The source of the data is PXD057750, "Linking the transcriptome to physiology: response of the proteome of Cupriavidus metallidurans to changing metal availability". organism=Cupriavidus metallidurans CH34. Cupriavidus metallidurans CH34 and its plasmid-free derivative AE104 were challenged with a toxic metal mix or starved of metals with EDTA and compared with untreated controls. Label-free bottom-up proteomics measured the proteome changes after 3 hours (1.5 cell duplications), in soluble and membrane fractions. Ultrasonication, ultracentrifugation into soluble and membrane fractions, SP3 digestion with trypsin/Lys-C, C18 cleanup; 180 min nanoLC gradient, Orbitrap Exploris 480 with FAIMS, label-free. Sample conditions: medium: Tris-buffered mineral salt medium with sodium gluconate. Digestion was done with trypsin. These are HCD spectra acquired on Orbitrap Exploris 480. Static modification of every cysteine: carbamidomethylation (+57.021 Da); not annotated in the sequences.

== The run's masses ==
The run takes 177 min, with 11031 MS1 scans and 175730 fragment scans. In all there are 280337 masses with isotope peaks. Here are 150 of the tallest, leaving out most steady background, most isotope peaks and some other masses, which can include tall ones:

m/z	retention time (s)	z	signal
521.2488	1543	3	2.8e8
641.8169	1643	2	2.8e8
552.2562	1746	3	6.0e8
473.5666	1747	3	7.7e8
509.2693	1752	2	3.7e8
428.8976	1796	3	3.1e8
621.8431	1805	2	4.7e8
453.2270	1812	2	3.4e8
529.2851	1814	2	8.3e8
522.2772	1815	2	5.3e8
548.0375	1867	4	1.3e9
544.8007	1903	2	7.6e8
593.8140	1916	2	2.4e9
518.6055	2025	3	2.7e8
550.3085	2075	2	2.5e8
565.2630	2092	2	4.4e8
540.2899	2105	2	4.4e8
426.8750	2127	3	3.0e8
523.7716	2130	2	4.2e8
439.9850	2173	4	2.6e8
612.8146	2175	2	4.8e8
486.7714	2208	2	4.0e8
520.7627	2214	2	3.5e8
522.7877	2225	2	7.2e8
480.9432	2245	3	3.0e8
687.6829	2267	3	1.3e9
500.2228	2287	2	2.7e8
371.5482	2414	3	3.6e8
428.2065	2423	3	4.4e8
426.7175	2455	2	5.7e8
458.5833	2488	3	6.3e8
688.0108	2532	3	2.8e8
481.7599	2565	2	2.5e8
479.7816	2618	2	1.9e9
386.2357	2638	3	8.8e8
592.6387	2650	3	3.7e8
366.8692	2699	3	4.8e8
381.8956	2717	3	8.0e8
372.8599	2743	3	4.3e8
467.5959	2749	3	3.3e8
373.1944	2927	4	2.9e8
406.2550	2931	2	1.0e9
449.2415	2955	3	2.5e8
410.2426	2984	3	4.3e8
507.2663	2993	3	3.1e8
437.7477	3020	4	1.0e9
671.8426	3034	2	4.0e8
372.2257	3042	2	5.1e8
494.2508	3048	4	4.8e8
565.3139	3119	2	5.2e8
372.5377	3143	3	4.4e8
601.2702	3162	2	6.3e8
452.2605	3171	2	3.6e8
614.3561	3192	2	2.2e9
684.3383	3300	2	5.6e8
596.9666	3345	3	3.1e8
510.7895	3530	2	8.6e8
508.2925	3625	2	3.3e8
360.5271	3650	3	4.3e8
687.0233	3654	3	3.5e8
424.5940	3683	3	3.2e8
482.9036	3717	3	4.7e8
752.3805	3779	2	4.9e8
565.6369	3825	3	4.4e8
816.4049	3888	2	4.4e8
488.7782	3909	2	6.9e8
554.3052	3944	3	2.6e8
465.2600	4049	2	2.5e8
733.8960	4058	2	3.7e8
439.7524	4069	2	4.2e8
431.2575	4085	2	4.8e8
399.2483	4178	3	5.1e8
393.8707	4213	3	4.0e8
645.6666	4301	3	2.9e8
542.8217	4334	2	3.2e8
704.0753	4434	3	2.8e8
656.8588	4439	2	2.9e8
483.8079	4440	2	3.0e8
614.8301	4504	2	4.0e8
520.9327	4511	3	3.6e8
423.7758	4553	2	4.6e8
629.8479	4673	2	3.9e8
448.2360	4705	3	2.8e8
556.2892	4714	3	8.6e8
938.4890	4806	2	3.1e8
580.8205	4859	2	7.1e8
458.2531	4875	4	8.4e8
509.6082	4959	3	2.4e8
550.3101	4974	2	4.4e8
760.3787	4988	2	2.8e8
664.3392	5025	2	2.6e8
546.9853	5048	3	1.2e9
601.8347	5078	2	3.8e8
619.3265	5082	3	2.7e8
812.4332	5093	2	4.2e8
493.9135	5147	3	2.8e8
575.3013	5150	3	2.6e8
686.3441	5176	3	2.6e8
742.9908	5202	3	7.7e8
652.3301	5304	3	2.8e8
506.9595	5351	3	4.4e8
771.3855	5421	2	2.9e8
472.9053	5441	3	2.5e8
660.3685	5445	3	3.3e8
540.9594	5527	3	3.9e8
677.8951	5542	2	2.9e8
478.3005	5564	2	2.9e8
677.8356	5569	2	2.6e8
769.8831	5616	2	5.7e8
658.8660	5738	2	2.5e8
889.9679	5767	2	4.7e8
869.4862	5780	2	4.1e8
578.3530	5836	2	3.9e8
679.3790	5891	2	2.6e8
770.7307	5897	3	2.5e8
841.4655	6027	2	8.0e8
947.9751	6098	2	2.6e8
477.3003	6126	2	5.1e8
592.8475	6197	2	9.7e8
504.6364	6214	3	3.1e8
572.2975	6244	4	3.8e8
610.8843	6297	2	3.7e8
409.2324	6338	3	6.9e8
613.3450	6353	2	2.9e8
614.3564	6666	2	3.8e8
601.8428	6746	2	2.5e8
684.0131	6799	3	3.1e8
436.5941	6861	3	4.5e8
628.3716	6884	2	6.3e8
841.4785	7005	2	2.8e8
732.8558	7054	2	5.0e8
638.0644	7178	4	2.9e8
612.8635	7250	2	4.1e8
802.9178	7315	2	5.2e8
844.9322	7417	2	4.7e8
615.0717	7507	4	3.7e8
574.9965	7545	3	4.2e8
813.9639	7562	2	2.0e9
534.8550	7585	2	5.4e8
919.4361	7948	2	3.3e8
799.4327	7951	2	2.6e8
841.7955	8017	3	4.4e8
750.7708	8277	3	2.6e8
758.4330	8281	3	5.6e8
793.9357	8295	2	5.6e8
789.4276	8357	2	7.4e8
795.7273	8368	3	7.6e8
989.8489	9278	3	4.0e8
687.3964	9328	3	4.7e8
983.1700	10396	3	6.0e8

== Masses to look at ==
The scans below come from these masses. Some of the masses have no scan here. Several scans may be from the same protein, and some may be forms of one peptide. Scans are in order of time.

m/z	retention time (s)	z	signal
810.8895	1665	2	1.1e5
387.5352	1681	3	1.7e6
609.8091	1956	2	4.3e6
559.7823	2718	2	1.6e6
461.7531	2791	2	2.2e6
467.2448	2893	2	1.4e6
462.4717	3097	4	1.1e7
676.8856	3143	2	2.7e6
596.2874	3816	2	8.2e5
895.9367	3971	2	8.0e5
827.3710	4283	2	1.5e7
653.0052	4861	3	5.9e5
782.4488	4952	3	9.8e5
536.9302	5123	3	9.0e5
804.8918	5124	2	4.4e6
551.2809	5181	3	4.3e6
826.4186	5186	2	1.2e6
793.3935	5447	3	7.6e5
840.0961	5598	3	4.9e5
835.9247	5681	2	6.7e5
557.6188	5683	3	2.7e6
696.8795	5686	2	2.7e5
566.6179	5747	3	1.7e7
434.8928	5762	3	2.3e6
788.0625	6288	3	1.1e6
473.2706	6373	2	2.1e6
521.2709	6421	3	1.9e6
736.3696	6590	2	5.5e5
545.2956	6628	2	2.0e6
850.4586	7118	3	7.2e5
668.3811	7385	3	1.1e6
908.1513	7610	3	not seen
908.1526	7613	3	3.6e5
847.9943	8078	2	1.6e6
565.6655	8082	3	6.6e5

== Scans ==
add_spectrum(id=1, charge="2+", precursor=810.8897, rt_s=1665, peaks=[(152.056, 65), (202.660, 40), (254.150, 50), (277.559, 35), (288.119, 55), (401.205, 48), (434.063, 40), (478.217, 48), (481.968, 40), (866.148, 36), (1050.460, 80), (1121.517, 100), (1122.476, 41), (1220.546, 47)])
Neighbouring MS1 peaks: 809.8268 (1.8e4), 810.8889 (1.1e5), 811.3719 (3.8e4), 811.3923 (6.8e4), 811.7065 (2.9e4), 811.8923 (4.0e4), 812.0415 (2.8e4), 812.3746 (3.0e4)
Best candidate: LSAEVASQQTQSDEK
Certainty: 90%
Protein: Squalene/phytoene synthase (Rmet_5617, Q1LBK0)
Identified fragments:
254.15 → b3-H2O
288.12 → int. SAE
401.21 → b4
478.22 → y4
1050.46 → y9
1121.52 → y10

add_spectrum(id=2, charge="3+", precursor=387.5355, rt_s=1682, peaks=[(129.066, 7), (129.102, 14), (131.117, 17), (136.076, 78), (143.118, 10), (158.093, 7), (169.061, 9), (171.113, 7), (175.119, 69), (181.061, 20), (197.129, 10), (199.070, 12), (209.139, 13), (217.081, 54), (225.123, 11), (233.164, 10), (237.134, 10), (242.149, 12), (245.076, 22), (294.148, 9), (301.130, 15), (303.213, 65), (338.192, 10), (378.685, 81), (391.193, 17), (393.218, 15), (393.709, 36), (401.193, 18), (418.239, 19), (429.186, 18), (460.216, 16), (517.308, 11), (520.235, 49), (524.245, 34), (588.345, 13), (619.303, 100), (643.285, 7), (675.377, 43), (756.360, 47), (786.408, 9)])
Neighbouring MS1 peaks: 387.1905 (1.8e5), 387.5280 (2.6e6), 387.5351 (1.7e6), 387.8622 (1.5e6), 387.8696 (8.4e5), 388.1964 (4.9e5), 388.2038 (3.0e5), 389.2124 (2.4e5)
Best candidate: DELQSAVDKR
Certainty: 99%
Protein: DUF1439 domain-containing protein (Rmet_5923, Q1LAP4)
Identified fragments:
158.09 → y1-NH3
175.12 → y1
217.08 → a2
245.08 → b2
303.21 → y2
338.19 → y6^2
393.22 → y7-H2O^2
393.71 → y7-NH3^2
418.24 → y3
517.31 → y4
588.35 → y5
675.38 → y6
786.41 → y7-NH3

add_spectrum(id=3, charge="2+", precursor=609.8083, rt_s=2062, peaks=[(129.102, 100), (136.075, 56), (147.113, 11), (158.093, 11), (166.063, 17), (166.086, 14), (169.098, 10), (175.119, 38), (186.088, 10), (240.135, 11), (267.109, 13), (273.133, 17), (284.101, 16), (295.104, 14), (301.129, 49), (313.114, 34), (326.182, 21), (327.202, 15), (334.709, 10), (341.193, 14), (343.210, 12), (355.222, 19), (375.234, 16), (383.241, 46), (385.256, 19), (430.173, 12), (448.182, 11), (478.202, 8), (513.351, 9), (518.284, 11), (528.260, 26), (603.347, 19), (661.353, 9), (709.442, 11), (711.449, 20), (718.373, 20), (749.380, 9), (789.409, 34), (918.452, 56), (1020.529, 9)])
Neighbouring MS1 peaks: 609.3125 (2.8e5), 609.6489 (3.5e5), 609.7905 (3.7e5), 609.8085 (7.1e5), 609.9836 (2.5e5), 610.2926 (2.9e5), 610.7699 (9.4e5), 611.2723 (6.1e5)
Best candidate: unknown

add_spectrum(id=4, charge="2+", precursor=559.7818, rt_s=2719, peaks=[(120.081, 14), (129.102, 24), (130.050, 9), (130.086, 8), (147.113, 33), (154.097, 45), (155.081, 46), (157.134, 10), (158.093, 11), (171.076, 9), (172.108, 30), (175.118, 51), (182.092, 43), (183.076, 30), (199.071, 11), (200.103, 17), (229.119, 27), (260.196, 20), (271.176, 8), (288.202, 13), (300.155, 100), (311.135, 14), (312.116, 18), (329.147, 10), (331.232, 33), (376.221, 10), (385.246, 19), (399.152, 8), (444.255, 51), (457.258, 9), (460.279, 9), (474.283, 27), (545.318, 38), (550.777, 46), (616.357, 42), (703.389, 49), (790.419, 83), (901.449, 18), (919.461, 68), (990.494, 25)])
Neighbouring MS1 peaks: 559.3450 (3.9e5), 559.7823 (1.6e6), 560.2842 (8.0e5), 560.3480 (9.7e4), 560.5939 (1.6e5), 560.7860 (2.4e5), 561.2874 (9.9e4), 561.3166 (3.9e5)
Best candidate: QAESSAAWLR
Certainty: 99%
Protein: Phosphohistidine phosphatase (sixA, Q1LLC2)
Identified fragments:
158.09 → y1-NH3
172.11 → a2
175.12 → y1
182.09 → b2-H2O
183.08 → b2-NH3
200.10 → b2
271.18 → y2-NH3
288.20 → y2
311.14 → b3-H2O
312.12 → b3-NH3
329.15 → b3
399.15 → b4-NH3
457.26 → y3-NH3
474.28 → y3
545.32 → y4
550.78 → p-H2O^2
616.36 → y5
703.39 → y6
790.42 → y7
901.45 → y8-H2O
919.46 → y8
990.49 → y9

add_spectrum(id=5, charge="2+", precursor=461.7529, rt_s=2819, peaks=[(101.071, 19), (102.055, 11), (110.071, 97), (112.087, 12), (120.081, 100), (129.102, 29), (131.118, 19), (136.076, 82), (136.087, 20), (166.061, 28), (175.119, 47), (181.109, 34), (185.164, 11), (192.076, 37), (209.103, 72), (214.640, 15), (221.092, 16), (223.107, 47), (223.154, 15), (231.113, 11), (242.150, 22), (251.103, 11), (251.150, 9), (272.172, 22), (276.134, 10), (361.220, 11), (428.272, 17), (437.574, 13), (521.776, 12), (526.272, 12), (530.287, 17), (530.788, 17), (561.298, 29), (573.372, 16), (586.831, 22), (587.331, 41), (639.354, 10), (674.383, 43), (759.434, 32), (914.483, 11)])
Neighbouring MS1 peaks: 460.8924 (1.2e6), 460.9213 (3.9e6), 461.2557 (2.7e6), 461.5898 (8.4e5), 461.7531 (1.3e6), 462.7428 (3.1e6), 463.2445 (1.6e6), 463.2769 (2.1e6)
Best candidate: YGELVSVR
Certainty: 80%
Protein: DUF1439 domain-containing protein (Rmet_5923, Q1LAP4), if the peptide is right
Identified fragments:
102.06 → E immonium
112.09 → R-NH3 immonium
136.08 → Y immonium
175.12 → y1
221.09 → b2
361.22 → y3
573.37 → y5
759.43 → y7

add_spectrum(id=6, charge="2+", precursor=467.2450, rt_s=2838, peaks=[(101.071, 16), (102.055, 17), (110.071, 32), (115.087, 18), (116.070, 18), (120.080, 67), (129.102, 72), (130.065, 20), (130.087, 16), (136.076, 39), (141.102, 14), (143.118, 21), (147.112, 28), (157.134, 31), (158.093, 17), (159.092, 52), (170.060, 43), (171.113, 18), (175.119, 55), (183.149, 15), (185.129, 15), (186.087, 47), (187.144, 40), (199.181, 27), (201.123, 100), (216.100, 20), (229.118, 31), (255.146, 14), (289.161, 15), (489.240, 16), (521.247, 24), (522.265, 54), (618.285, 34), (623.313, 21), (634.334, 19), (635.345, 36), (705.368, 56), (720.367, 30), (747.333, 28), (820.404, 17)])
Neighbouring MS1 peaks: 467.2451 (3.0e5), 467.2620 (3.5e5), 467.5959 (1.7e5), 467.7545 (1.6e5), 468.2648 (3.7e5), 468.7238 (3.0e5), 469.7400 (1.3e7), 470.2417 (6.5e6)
Best candidate: DIAIQSMR
Certainty: 80%
Protein: Transcriptional regulator (Rmet_0343, Q1LRJ7), if the peptide is right
Identified fragments:
101.07 → Q immonium
158.09 → y1-NH3
175.12 → y1
201.12 → a2
229.12 → b2
521.25 → y4
634.33 → y5
705.37 → y6

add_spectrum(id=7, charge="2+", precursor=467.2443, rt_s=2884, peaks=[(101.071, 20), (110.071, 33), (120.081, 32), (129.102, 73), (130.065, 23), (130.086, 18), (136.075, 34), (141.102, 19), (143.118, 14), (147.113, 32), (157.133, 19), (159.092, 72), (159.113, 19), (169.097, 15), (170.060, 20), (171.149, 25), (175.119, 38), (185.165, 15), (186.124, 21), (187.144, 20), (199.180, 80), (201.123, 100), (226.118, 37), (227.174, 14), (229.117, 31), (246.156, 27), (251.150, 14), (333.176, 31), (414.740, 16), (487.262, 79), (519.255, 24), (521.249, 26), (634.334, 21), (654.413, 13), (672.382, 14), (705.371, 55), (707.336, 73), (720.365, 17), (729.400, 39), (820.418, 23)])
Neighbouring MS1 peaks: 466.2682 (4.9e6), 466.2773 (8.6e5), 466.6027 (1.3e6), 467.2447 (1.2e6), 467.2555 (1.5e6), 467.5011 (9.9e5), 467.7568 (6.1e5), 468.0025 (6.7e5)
Best candidate: DIAIQSMR
Certainty: 80%
Protein: Transcriptional regulator (Rmet_0343, Q1LRJ7), if the peptide is right
Identified fragments:
101.07 → Q immonium
175.12 → y1
201.12 → a2
229.12 → b2
521.25 → y4
634.33 → y5
705.37 → y6
Probably co-isolated: LLSTWGEK, charge 2, m/z 467.26; its peaks: y1 147.11, b2 227.17, y3 333.18, y4 519.26, y6 707.34, y7 820.42

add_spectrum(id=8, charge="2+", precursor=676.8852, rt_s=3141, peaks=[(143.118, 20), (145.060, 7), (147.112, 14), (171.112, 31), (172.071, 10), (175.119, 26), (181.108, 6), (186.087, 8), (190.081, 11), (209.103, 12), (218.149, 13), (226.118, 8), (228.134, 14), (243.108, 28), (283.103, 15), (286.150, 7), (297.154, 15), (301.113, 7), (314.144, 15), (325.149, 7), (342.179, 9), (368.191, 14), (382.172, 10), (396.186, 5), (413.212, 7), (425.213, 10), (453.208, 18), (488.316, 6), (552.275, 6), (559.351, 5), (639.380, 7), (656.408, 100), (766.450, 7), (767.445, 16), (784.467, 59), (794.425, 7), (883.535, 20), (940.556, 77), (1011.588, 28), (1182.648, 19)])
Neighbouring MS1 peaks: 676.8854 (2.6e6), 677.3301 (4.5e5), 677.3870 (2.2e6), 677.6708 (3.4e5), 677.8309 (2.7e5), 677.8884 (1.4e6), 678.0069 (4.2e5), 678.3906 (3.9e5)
Best candidate: VAGNAGVQPATLVR
Certainty: 99%
Protein: Transcriptional regulator (Rmet_0343, Q1LRJ7)
Identified fragments:
143.12 → a2
171.11 → b2
172.07 → int. GN
175.12 → y1
186.09 → int. NA
226.12 → int. QP
228.13 → b3
243.11 → int. AGN
297.15 → int. QPA
314.14 → int. AGNA
325.15 → b4-NH3
342.18 → b4
396.19 → b5-NH3
413.21 → b5
453.21 → b6-NH3
488.32 → y4
552.28 → b7-NH3
559.35 → y5
639.38 → y6-NH3
656.41 → y6
766.45 → y7-H2O
767.45 → y7-NH3
784.47 → y7
794.43 → b9
883.54 → y8
940.56 → y9
1011.59 → y10
1182.65 → y12

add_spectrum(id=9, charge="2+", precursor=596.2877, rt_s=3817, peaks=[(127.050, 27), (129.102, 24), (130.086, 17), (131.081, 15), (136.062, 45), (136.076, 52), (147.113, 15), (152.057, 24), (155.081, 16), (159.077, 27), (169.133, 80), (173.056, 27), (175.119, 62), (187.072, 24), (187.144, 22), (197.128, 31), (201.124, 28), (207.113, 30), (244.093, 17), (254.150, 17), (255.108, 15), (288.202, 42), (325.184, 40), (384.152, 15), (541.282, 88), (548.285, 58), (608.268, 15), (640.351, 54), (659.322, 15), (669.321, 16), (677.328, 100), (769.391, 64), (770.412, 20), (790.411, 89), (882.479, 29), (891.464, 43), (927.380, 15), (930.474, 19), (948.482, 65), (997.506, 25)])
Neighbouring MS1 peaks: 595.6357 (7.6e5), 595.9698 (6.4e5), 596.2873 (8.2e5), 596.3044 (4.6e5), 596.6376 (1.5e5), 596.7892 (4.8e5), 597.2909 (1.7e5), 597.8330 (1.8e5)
Best candidate: GDAGTLEMELR
Certainty: 99%
Protein: Transcriptional regulator (Rmet_0343, Q1LRJ7)
Identified fragments:
173.06 → b2
175.12 → y1
244.09 → b3
288.20 → y2
384.15 → b5-H2O
548.29 → y4
659.32 → y5-H2O
677.33 → y5
790.41 → y6
891.46 → y7
930.47 → y8-H2O
948.48 → y8

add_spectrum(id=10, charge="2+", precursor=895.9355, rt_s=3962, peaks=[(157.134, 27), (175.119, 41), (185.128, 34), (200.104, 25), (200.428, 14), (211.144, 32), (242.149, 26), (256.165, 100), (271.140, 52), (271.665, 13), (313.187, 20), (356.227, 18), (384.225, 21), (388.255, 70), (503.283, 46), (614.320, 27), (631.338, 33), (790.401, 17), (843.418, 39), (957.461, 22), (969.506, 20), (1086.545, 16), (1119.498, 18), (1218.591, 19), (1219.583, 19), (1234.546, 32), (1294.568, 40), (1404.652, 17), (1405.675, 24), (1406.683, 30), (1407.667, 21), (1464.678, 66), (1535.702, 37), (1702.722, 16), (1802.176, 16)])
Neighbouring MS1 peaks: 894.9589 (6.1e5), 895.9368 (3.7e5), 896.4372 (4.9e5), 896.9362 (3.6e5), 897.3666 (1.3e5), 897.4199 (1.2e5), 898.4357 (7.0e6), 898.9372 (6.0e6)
Best candidate: unknown

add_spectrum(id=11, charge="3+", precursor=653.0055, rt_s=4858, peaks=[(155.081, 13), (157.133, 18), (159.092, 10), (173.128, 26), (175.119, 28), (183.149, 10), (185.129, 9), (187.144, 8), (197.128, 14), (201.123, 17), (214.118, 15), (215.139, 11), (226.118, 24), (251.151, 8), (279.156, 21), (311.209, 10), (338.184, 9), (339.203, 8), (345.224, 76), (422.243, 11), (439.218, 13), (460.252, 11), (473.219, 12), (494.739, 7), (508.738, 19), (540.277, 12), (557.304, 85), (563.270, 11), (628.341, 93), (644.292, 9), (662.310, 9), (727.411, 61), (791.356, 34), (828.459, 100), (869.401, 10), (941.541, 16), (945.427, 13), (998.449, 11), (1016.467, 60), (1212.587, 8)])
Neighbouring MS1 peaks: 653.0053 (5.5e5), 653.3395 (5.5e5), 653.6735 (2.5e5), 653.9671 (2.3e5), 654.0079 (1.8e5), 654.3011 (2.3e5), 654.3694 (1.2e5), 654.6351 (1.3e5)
Best candidate: FN[Deamidated]GKDVEPGAITVAPDGIR
Certainty: 95%
Protein: DUF1439 domain-containing protein (Rmet_5923, Q1LAP4)
Identified fragments:
155.08 → int. PG
157.13 → int. AI-CO
173.13 → int. TV-CO
175.12 → y1
185.13 → int. AI
187.14 → int. IT-CO
197.13 → int. IT-H2O
201.12 → int. TV
215.14 → int. IT
226.12 → int. PGA
279.16 → y5^2
339.20 → int. PGAI
345.22 → y3
460.25 → y4
473.22 → b9^2
508.74 → b10^2
540.28 → y5-NH3
557.30 → y5
628.34 → y6
662.31 → b6
727.41 → y7
791.36 → b7
828.46 → y8
941.54 → y9
945.43 → b9
998.45 → b10-H2O
1016.47 → b10
1212.59 → b12-H2O

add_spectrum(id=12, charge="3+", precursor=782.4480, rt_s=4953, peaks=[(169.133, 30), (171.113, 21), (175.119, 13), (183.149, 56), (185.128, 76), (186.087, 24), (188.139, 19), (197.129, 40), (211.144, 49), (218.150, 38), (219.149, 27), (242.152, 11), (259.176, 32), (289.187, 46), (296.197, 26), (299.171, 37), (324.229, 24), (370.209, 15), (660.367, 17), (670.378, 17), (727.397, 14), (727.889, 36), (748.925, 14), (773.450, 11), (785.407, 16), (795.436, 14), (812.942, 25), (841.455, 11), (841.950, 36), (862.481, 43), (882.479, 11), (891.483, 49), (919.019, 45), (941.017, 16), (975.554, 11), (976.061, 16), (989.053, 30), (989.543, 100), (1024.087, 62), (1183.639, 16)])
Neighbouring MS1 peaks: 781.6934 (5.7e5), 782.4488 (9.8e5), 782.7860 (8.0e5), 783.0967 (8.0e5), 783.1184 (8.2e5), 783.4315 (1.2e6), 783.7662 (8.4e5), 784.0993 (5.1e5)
Best candidate: LGQPIIVENRPGAAGVIGTNVAAK
Certainty: 90%
Protein: Extra-cytoplasmic Solute Receptor (bug, Q1LKB4)
Identified fragments:
171.11 → b2
218.15 → y2
242.15 → int. VAA
289.19 → y3
299.17 → b3
324.23 → int. PII
660.37 → y7
773.45 → y8
812.94 → y17^2
862.48 → y18^2
919.02 → y19^2
975.55 → y20^2
976.06 → y20^2 isotope
1024.09 → y21^2

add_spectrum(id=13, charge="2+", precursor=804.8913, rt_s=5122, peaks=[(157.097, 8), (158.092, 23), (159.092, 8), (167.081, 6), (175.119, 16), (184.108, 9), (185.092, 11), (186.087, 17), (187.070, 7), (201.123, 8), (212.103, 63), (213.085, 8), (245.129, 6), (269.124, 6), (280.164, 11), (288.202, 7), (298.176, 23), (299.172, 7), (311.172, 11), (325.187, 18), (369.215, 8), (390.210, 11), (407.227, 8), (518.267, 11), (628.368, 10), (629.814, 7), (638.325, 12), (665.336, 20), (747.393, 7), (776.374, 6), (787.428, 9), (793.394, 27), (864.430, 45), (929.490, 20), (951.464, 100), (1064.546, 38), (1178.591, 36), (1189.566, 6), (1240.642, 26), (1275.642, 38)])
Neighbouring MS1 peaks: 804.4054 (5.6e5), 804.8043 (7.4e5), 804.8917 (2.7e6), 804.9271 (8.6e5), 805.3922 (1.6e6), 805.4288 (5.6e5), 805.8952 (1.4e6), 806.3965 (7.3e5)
Best candidate: ADFPNLSAQFQSGAR
Certainty: 99%
Protein: Transcriptional regulator (Rmet_0343, Q1LRJ7)
Identified fragments:
158.09 → y1-NH3
175.12 → y1
184.11 → int. PN-CO
187.07 → b2
201.12 → int. LS
212.10 → int. PN
245.13 → int. FP
325.19 → int. PNL
390.21 → y4
518.27 → y5
629.81 → y12-NH3^2
638.33 → y12^2
665.34 → y6
776.37 → y7-NH3
793.39 → y7
864.43 → y8
951.46 → y9
1064.55 → y10
1178.59 → y11
1275.64 → y12
Probably co-isolated: SPLAPDVPTIDEAGVK, charge 2, m/z 804.93; its peaks: b2 185.09, b3 298.18, b4 369.22, y9 929.49, y12 1240.64

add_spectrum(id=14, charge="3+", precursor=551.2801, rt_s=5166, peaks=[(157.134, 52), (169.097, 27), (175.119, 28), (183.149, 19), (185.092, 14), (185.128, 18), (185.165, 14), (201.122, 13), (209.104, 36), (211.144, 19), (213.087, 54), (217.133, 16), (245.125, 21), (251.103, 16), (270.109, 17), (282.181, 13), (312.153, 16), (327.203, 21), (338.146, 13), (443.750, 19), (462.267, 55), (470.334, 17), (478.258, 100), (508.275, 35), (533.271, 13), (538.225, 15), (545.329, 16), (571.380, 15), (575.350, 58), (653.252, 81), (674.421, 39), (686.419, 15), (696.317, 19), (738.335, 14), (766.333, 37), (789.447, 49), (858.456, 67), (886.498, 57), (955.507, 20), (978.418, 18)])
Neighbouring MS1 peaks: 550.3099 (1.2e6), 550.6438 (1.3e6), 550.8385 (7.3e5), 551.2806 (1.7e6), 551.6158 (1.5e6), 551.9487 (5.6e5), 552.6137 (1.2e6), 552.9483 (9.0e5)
Best candidate: HAEAEDLPDVLSISR
Certainty: 99%
Protein: Phosphohistidine phosphatase (sixA, Q1LLC2)
Identified fragments:
175.12 → y1
183.15 → int. LP-CO
185.09 → int. PD-CO
201.12 → int. LS
209.10 → b2
211.14 → int. LP
213.09 → int. PD
245.13 → y2-NH3
312.15 → int. PDV
338.15 → b3
443.75 → y8^2
462.27 → y4
538.23 → b5
575.35 → y5
653.25 → b6
674.42 → y6
766.33 → b7
789.45 → y7
886.50 → y8
978.42 → b9

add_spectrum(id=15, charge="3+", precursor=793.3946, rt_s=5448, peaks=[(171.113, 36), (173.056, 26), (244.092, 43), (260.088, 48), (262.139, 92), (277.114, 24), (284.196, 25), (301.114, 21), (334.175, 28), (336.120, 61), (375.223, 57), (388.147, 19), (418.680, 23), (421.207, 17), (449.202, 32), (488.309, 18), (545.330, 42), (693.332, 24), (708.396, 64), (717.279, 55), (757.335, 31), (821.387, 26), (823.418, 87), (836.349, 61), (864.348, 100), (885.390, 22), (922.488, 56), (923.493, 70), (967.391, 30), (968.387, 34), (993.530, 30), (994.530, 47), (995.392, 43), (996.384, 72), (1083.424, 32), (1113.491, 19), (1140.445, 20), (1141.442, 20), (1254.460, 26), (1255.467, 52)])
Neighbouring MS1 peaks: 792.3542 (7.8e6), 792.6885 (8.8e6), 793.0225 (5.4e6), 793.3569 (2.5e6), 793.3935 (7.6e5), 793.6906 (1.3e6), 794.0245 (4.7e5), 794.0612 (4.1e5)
Best candidate: AVLLDNPTVQDVEVQGM[Oxidation]SQYR
Certainty: 90%
Protein: DUF1439 domain-containing protein (Rmet_5923, Q1LAP4)
Identified fragments:
171.11 → b2
284.20 → b3
693.33 → y6-CH4SO
757.34 → y6
821.39 → y7-CH4SO
885.39 → y7
1113.49 → y9
Probably co-isolated: DTDRDNFMSGDQAVDYGLIDK, charge 3, m/z 792.35; its peaks: y2 262.14, y3 375.22, y4 488.31, y5 545.33, y6 708.40, b6 717.28, y7 823.42, b7 864.35, y8 922.49, y9 993.53, b8 995.39, b11 1254.46

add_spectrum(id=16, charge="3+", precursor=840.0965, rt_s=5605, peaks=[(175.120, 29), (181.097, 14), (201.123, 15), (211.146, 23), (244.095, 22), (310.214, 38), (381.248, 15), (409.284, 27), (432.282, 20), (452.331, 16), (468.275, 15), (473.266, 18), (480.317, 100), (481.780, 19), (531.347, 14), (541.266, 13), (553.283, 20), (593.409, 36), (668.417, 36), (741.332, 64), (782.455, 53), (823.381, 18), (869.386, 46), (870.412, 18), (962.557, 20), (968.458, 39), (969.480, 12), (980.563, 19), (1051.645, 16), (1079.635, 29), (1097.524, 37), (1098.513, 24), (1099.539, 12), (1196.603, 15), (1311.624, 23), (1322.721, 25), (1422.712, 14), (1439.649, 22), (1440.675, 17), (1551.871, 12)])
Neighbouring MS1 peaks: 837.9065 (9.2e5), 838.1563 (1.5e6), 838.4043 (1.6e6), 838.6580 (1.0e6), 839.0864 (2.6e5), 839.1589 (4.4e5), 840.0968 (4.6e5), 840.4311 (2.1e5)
Best candidate: RAVLLDNPTVQDVEVQGMSQYR
Certainty: 99%
Protein: DUF1439 domain-containing protein (Rmet_5923, Q1LAP4)
Identified fragments:
175.12 → y1
244.10 → int. QD
481.78 → b9-H2O^2
541.27 → int. PTVQD
553.28 → y4
668.42 → b6
741.33 → y6
782.46 → b7
869.39 → y7
962.56 → b9-H2O
968.46 → y8
980.56 → b9
1079.64 → b10
1097.52 → y9
1196.60 → y10
1311.62 → y11
1322.72 → b12
1439.65 → y12

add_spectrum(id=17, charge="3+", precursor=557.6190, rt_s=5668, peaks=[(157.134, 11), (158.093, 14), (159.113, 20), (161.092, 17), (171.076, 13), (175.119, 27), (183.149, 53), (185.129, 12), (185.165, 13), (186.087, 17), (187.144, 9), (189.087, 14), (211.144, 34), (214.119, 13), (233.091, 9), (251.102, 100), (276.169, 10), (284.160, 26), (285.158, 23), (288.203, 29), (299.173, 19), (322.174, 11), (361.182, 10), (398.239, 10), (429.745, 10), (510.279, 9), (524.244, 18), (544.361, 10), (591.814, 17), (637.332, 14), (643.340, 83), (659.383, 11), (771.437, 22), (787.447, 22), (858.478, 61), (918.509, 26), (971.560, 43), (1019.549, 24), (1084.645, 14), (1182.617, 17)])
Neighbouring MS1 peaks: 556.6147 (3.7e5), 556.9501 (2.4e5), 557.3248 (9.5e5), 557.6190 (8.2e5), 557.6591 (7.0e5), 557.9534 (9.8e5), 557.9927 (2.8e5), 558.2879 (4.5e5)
Best candidate: DYPLYTFKPEELR
Certainty: 99%
Protein: DUF1439 domain-containing protein (Rmet_5923, Q1LAP4)
Identified fragments:
158.09 → y1-NH3
175.12 → y1
183.15 → int. PL-CO
211.14 → int. PL
251.10 → a2
276.17 → int. FK
288.20 → y2
322.17 → y5^2
510.28 → y8^2
591.81 → y9^2
643.34 → y5
771.44 → y6
918.51 → y7
1019.55 → y8
1182.62 → y9

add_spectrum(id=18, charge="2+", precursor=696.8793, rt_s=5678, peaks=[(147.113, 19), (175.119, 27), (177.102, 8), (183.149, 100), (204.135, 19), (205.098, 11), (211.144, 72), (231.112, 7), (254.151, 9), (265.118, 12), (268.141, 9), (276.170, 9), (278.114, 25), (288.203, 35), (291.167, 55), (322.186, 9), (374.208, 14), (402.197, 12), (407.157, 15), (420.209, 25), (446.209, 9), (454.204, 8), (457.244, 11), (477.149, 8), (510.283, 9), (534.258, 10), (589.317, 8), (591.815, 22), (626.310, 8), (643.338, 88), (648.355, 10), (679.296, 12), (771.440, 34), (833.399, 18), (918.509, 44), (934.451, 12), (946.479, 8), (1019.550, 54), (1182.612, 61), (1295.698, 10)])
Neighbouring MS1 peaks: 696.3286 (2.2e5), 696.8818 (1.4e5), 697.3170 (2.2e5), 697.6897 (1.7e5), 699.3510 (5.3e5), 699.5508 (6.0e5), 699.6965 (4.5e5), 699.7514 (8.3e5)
Relative to scan 17, the neutral mass is about 278.09 Da lighter. The peaks in common include that scan's y2, y5, y6, y7, y8, y8^2, y9 and y9^2.
Best candidate: PLYTFKPEELR
Certainty: 99%
Protein: DUF1439 domain-containing protein (Rmet_5923, Q1LAP4)
Identified fragments:
175.12 → y1
183.15 → a2
211.14 → b2
265.12 → int. YT
276.17 → int. FK
288.20 → y2
374.21 → b3
457.24 → b4-H2O
510.28 → y8^2
591.82 → y9^2
626.31 → y5-NH3
643.34 → y5
648.36 → y10^2
771.44 → y6
918.51 → y7
1019.55 → y8
1182.61 → y9
1295.70 → y10

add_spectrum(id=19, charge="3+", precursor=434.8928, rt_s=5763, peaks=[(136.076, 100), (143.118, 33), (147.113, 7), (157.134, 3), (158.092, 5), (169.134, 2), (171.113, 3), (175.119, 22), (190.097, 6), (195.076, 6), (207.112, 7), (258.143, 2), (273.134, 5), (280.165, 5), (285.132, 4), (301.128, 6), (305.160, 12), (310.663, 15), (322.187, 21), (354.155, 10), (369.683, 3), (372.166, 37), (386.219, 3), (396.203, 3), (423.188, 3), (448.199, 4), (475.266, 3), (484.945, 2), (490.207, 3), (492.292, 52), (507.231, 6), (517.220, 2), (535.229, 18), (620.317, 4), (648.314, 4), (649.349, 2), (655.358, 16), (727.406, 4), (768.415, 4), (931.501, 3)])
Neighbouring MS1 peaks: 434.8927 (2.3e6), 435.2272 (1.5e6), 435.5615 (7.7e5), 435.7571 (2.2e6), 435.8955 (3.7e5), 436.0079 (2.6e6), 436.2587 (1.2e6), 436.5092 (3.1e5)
Best candidate: SFHYIYGLFR
Certainty: 99%
Protein: Transcriptional regulator (Rmet_0343, Q1LRJ7)
Identified fragments:
136.08 → Y immonium
143.12 → int. GL-CO
158.09 → y1-NH3
171.11 → int. GL
175.12 → y1
207.11 → a2
273.13 → int. HY-CO
285.13 → int. FH
301.13 → int. HY
305.16 → y2-NH3
322.19 → y2
354.16 → b3-H2O
372.17 → b3
448.20 → int. FHY
475.27 → y4-NH3
492.29 → y4
507.23 → a4
517.22 → b4-H2O
535.23 → b4
620.32 → a5
648.31 → b5
655.36 → y5
931.50 → y7

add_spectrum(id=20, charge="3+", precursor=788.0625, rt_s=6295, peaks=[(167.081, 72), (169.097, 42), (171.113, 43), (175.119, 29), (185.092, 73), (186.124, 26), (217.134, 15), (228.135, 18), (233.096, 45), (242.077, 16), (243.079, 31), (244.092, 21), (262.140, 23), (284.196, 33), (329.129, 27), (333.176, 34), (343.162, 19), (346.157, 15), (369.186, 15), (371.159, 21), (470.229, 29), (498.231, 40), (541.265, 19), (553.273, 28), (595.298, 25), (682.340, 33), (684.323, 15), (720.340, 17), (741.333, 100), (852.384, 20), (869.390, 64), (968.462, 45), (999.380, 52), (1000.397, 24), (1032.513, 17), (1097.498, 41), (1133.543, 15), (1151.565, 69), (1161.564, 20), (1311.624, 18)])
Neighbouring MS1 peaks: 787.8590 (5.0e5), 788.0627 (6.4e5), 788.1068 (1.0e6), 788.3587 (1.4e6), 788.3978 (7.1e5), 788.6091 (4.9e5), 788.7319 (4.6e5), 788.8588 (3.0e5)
Relative to scan 15, the neutral mass is about 16.00 Da lighter. The peaks in common include that scan's b2 and b3. Shifted by that mass: scan 15's y6 to 741.33, y7 to 869.39, y9 to 1097.50.
Best candidate: AVLLDNPTVQDVEVQGMSQYR
Certainty: 99%
Protein: DUF1439 domain-containing protein (Rmet_5923, Q1LAP4)
Identified fragments:
171.11 → b2
175.12 → y1
284.20 → b3
343.16 → int. LDN
541.27 → int. PTVQD
553.27 → y4
684.32 → y5
720.34 → y12^2
741.33 → y6
852.38 → y7-NH3
869.39 → y7
968.46 → y8
1097.50 → y9
1311.62 → y11

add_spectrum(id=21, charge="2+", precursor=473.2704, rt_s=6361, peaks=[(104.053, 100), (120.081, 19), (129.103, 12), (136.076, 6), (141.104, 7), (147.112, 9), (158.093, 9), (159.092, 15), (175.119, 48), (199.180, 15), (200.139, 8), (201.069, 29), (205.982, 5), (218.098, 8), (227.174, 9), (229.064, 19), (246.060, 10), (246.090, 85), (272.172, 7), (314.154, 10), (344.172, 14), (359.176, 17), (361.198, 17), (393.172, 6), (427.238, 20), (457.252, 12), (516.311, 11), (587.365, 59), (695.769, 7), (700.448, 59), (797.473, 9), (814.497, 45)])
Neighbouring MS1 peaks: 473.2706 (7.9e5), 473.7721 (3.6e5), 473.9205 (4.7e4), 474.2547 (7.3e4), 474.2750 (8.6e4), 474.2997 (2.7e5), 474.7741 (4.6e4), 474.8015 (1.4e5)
Best candidate: MNLILWR
Certainty: 99%
Protein: Phosphohistidine phosphatase (sixA, Q1LLC2)
Identified fragments:
104.05 → M immonium
158.09 → y1-NH3
159.09 → W immonium
175.12 → y1
199.18 → int. LI-CO
218.10 → a2
227.17 → int. LI
229.06 → b2-NH3
246.09 → b2
344.17 → y2-NH3
359.18 → b3
361.20 → y2
457.25 → y3-NH3
587.37 → y4
700.45 → y5
797.47 → y6-NH3
814.50 → y6

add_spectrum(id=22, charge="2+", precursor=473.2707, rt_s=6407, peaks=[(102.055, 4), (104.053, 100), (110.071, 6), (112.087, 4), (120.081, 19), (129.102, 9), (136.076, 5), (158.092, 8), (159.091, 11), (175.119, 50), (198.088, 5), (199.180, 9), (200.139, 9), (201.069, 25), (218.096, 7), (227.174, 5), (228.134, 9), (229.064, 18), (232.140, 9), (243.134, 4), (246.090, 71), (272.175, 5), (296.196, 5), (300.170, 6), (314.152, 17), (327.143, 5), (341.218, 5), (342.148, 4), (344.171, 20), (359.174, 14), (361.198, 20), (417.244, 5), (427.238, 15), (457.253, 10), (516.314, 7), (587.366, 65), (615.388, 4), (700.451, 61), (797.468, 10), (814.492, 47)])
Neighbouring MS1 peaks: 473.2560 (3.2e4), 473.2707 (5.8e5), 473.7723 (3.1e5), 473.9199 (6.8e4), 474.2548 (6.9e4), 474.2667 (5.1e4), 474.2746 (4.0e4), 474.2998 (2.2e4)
The same precursor as scan 21. The peaks in common include scan 21's b2, b3, y1, y2, y4, y5 and y6.
Best candidate: MNLILWR
Certainty: 99%
Protein: Phosphohistidine phosphatase (sixA, Q1LLC2)
Identified fragments:
104.05 → M immonium
112.09 → R-NH3 immonium
158.09 → y1-NH3
159.09 → W immonium
175.12 → y1
199.18 → int. LI-CO
200.14 → int. NL-CO
218.10 → a2
227.17 → int. LI
228.13 → int. NL
229.06 → b2-NH3
246.09 → b2
272.18 → int. LW-CO
300.17 → int. LW
341.22 → int. NLI
342.15 → b3-NH3
344.17 → y2-NH3
359.17 → b3
361.20 → y2
457.25 → y3-NH3
587.37 → y4
700.45 → y5
797.47 → y6-NH3
814.49 → y6

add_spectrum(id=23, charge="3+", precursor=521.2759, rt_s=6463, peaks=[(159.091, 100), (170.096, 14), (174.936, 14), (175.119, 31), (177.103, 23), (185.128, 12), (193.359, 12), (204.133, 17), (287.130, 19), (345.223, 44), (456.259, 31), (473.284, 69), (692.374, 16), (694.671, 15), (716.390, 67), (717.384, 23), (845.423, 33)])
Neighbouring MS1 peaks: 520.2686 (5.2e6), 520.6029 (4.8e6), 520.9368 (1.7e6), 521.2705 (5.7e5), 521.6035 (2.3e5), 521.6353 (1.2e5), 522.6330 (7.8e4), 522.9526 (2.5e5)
Best candidate: LSQALGFEGWQGLR
Certainty: 90%
Protein: Transcriptional regulator (Rmet_0343, Q1LRJ7)
Identified fragments:
159.09 → W immonium
175.12 → y1
185.13 → int. AL
345.22 → y3
456.26 → y4-NH3
473.28 → y4
716.39 → y6
717.38 → b7
845.42 → y7

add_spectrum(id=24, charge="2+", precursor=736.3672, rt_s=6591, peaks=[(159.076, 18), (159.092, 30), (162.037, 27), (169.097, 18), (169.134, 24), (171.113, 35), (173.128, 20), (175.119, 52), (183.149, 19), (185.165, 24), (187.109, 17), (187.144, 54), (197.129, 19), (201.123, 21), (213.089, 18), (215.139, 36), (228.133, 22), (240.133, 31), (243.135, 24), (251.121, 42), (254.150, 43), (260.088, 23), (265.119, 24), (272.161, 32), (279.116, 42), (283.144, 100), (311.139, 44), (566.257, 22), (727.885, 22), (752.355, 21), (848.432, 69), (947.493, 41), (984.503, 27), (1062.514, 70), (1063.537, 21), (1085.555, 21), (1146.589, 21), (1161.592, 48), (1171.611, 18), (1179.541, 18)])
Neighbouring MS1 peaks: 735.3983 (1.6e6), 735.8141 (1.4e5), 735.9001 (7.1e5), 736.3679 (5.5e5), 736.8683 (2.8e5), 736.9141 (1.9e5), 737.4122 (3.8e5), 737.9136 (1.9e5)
Best candidate: FYVDVLGCTIER
Certainty: 90%
Protein: Glyoxalase/bleomycin resistance protein/ring-cleaving dioxygenase (Rmet_3398, Q1LHV6)
Identified fragments:
175.12 → y1
283.14 → a2
311.14 → b2
848.43 → y7
947.49 → y8
1062.51 → y9
1161.59 → y10

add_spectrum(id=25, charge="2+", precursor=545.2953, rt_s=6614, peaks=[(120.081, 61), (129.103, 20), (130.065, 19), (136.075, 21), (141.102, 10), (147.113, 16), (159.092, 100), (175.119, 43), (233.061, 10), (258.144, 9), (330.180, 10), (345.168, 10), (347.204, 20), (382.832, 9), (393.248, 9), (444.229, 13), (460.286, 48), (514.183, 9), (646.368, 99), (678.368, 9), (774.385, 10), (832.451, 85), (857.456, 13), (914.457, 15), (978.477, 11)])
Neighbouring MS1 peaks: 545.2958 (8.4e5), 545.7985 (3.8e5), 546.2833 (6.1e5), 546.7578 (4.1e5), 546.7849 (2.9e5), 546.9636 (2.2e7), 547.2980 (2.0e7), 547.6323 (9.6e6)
Best candidate: SGIWWLTAR
Certainty: 99%
Protein: Phosphohistidine phosphatase (sixA, Q1LLC2)
Identified fragments:
159.09 → W immonium
175.12 → y1
258.14 → b3
330.18 → y3-NH3
347.20 → y3
444.23 → b4
460.29 → y4
646.37 → y5
832.45 → y6

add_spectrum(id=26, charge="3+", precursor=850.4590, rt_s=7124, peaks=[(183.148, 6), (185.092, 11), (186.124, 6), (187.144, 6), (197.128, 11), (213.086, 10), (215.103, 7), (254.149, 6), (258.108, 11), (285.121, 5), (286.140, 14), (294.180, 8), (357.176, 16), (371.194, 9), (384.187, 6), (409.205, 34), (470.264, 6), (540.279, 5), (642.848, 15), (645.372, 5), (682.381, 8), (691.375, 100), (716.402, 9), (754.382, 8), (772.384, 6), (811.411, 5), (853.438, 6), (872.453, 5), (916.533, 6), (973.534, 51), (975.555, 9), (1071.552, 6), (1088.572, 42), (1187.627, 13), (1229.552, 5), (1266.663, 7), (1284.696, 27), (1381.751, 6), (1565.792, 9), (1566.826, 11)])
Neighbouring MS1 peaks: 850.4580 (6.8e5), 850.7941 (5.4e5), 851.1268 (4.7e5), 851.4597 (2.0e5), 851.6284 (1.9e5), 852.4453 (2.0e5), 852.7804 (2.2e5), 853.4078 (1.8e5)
Best candidate: VDAALSNTVIPSPPVN[Deamidated]GSLALNSGVR
Certainty: 99%
Protein: DUF1439 domain-containing protein (Rmet_5923, Q1LAP4)
Identified fragments:
185.09 → int. PS
197.13 → int. PV
215.10 → b2
258.11 → int. DAA
286.14 → b3
294.18 → int. PPV
357.18 → b4
371.19 → int. DAAL
409.21 → int. PPVN[Deamidated]
470.26 → b5
642.85 → y13^2
645.37 → y6
682.38 → y14-H2O^2
691.38 → y14^2
716.40 → y7
754.38 → b8-H2O
772.38 → b8
853.44 → b9-H2O
916.53 → y9
973.53 → y10
1071.55 → y11-NH3
1088.57 → y11
1187.63 → y12
1266.66 → y13-H2O
1284.70 → y13
1381.75 → y14

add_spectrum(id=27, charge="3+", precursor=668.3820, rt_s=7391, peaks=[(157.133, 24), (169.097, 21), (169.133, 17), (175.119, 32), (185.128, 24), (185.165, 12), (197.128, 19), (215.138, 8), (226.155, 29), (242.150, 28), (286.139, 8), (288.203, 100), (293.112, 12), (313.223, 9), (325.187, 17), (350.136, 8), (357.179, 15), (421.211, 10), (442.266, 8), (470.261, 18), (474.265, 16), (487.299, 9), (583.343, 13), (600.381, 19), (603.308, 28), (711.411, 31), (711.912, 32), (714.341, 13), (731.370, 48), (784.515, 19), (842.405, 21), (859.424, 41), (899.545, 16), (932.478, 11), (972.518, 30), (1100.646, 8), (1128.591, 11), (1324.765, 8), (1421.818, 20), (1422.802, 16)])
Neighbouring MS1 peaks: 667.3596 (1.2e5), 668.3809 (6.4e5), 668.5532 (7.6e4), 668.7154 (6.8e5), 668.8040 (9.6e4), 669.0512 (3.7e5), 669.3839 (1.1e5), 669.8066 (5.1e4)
Best candidate: PASTPKPPQSLDALLAQLR
Certainty: 99%
Protein: Transcriptional regulator (Rmet_0343, Q1LRJ7)
Identified fragments:
169.10 → b2
175.12 → y1
286.14 → int. STP
288.20 → y2
357.18 → b4
487.30 → y4
600.38 → y5
711.41 → y13^2
711.91 → y13^2 isotope
784.52 → y7
899.55 → y8
1324.77 → y12
1421.82 → y13
Probably co-isolated: LAGVEIYEGVLQQEADIR, charge 3, m/z 668.35; its peaks: b2 185.13, b3 242.15, b5 470.26, y4 474.27, b6 583.34, y5 603.31, y6 731.37, y7 859.42, b9 932.48, y8 972.52

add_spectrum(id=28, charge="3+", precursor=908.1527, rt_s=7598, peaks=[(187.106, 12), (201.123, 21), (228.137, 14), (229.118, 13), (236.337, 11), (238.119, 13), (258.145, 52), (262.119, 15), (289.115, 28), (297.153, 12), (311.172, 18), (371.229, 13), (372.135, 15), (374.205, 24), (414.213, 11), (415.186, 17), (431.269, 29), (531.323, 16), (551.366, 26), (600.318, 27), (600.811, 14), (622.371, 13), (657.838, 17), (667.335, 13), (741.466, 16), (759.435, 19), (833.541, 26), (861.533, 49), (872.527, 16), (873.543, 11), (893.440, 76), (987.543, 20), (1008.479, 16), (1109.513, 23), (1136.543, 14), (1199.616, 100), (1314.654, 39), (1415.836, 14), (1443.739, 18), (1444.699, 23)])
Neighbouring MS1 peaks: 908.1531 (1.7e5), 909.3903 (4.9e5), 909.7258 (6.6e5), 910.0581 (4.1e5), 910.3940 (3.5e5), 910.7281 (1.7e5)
Best candidate: RLPALPNVPTLAEAGLTDPEFQSTGK
Certainty: 90%
Protein: Extra-cytoplasmic Solute Receptor (bug, Q1LKB4)
Identified fragments:
187.11 → y2-NH3
311.17 → int. PNV
374.21 → y4-H2O
431.27 → b8^2
551.37 → b5
622.37 → b12^2
667.34 → y6
833.54 → a8
861.53 → b8
893.44 → y8
1109.51 → y10

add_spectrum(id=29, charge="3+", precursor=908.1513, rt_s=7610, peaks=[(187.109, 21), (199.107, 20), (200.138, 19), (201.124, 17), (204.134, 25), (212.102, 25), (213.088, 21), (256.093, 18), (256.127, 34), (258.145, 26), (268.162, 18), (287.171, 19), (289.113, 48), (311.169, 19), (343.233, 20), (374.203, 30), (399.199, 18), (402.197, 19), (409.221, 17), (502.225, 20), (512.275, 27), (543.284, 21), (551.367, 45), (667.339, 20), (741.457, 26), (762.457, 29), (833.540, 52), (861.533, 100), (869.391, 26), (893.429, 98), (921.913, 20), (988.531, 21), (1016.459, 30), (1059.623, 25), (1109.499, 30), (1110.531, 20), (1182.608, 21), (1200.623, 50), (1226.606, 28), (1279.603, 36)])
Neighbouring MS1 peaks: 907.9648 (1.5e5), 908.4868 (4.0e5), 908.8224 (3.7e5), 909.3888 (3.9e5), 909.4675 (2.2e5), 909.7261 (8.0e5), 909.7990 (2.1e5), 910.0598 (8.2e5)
Same precursor as scan 28 and at about the same time. The peaks in common include that scan's b5, b8, y6, y8 and y10.
Best candidate: RLPALPNVPTLAEAGLTDPEFQSTGK
Certainty: 90%
Protein: Extra-cytoplasmic Solute Receptor (bug, Q1LKB4)
Identified fragments:
187.11 → y2-NH3
199.11 → int. PT
204.13 → y2
212.10 → int. PN
213.09 → int. DP
287.17 → y3-H2O
311.17 → int. PNV
374.20 → y4-H2O
502.23 → int. PEFQ
551.37 → b5
667.34 → y6
762.46 → b7
861.53 → b8
893.43 → y8
1059.62 → b10
1109.50 → y10
1200.62 → b23-H2O^2
1279.60 → y12

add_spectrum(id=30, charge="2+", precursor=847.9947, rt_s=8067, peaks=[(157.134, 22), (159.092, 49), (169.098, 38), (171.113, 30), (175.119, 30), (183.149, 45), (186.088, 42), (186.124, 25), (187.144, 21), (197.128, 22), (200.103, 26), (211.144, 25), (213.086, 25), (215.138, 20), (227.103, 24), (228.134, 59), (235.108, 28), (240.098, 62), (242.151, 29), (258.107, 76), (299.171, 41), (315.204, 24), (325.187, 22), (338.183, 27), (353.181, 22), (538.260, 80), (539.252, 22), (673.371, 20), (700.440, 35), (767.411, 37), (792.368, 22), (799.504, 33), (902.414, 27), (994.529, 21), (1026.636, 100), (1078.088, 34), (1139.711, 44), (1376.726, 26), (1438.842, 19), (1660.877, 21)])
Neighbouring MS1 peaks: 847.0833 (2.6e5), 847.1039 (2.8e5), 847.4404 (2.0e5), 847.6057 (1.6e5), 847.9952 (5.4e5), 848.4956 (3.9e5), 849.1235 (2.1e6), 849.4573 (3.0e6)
Best candidate: EQLNAIGAVVAQQLLK
Certainty: 90%
Protein: DUF1439 domain-containing protein (Rmet_5923, Q1LAP4)
Identified fragments:
228.13 → int. GAV
240.10 → b2-H2O
242.15 → int. AIG
258.11 → b2
299.17 → int. LNA
353.18 → b3-H2O
538.26 → b5-H2O
539.25 → b5-NH3
700.44 → y6
799.50 → y7
1026.64 → y10
1139.71 → y11

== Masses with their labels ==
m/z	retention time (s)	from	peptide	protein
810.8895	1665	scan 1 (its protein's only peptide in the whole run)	LSAEVASQQTQSDEK	Squalene/phytoene synthase (Q1LBK0) (rests on one peptide)
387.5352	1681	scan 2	DELQSAVDKR	DUF1439 domain-containing protein (Q1LAP4)
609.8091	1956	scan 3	unknown	-
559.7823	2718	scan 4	QAESSAAWLR	sixA
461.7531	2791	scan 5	YGELVSVR (uncertain)	DUF1439 domain-containing protein (Q1LAP4), if the peptide is right
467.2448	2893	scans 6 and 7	DIAIQSMR (uncertain)	Transcriptional regulator (Q1LRJ7), if the peptide is right
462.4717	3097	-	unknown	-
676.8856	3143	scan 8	VAGNAGVQPATLVR	Transcriptional regulator (Q1LRJ7)
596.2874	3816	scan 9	GDAGTLEMELR	Transcriptional regulator (Q1LRJ7)
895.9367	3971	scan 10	unknown	-
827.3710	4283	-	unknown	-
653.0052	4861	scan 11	FN[Deamidated]GKDVEPGAITVAPDGIR	DUF1439 domain-containing protein (Q1LAP4)
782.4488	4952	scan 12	LGQPIIVENRPGAAGVIGTNVAAK	bug
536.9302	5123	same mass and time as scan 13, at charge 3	ADFPNLSAQFQSGAR	Transcriptional regulator (Q1LRJ7)
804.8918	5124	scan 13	ADFPNLSAQFQSGAR	Transcriptional regulator (Q1LRJ7)
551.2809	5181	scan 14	HAEAEDLPDVLSISR	sixA
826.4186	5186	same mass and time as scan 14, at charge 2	HAEAEDLPDVLSISR	sixA
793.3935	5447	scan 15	AVLLDNPTVQDVEVQGM[Oxidation]SQYR	DUF1439 domain-containing protein (Q1LAP4)
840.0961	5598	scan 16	RAVLLDNPTVQDVEVQGMSQYR	DUF1439 domain-containing protein (Q1LAP4)
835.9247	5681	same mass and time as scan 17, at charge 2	DYPLYTFKPEELR	DUF1439 domain-containing protein (Q1LAP4)
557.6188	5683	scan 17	DYPLYTFKPEELR	DUF1439 domain-containing protein (Q1LAP4)
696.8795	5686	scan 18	PLYTFKPEELR	DUF1439 domain-containing protein (Q1LAP4)
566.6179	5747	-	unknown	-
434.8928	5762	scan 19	SFHYIYGLFR	Transcriptional regulator (Q1LRJ7)
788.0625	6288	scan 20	AVLLDNPTVQDVEVQGMSQYR	DUF1439 domain-containing protein (Q1LAP4)
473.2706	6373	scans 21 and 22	MNLILWR	sixA
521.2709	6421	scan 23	LSQALGFEGWQGLR	Transcriptional regulator (Q1LRJ7)
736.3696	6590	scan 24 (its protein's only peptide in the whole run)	FYVDVLGCTIER	Glyoxalase/bleomycin resistance protein/ring-cleaving dioxygenase (Q1LHV6) (rests on one peptide)
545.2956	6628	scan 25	SGIWWLTAR	sixA
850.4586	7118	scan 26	VDAALSNTVIPSPPVN[Deamidated]GSLALNSGVR	DUF1439 domain-containing protein (Q1LAP4)
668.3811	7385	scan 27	PASTPKPPQSLDALLAQLR	Transcriptional regulator (Q1LRJ7)
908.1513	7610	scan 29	RLPALPNVPTLAEAGLTDPEFQSTGK	bug
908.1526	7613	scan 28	RLPALPNVPTLAEAGLTDPEFQSTGK	bug
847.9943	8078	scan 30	EQLNAIGAVVAQQLLK	DUF1439 domain-containing protein (Q1LAP4)
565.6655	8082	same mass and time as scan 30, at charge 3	EQLNAIGAVVAQQLLK	DUF1439 domain-containing protein (Q1LAP4)

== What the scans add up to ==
- Scans 2, 11, 15, 16, 17, 18, 20, 26 and 30: 8 peptides of DUF1439 domain-containing protein (Rmet_5923, Q1LAP4). These scans cover residues 45-54, 87-112 and 118-187 of its 193 residues. Scan 5 may belong here too.
- Scans 4, 14, 21, 22 and 25: 4 peptides of Phosphohistidine phosphatase (sixA, Q1LLC2). These scans cover residues 1-22, 37-46 and 131-139 of its 158 residues.
- Scans 8, 9, 13, 19, 23 and 27: 6 peptides of Transcriptional regulator (Rmet_0343, Q1LRJ7). These scans cover residues 2-35, 52-79, 160-169 and 177-187 of its 298 residues. Scans 6 and 7 may belong here too.
- Scans 12, 28 and 29: 2 peptides of Extra-cytoplasmic Solute Receptor (bug, Q1LKB4). These scans cover residues 59-82 and 227-252 of its 324 residues.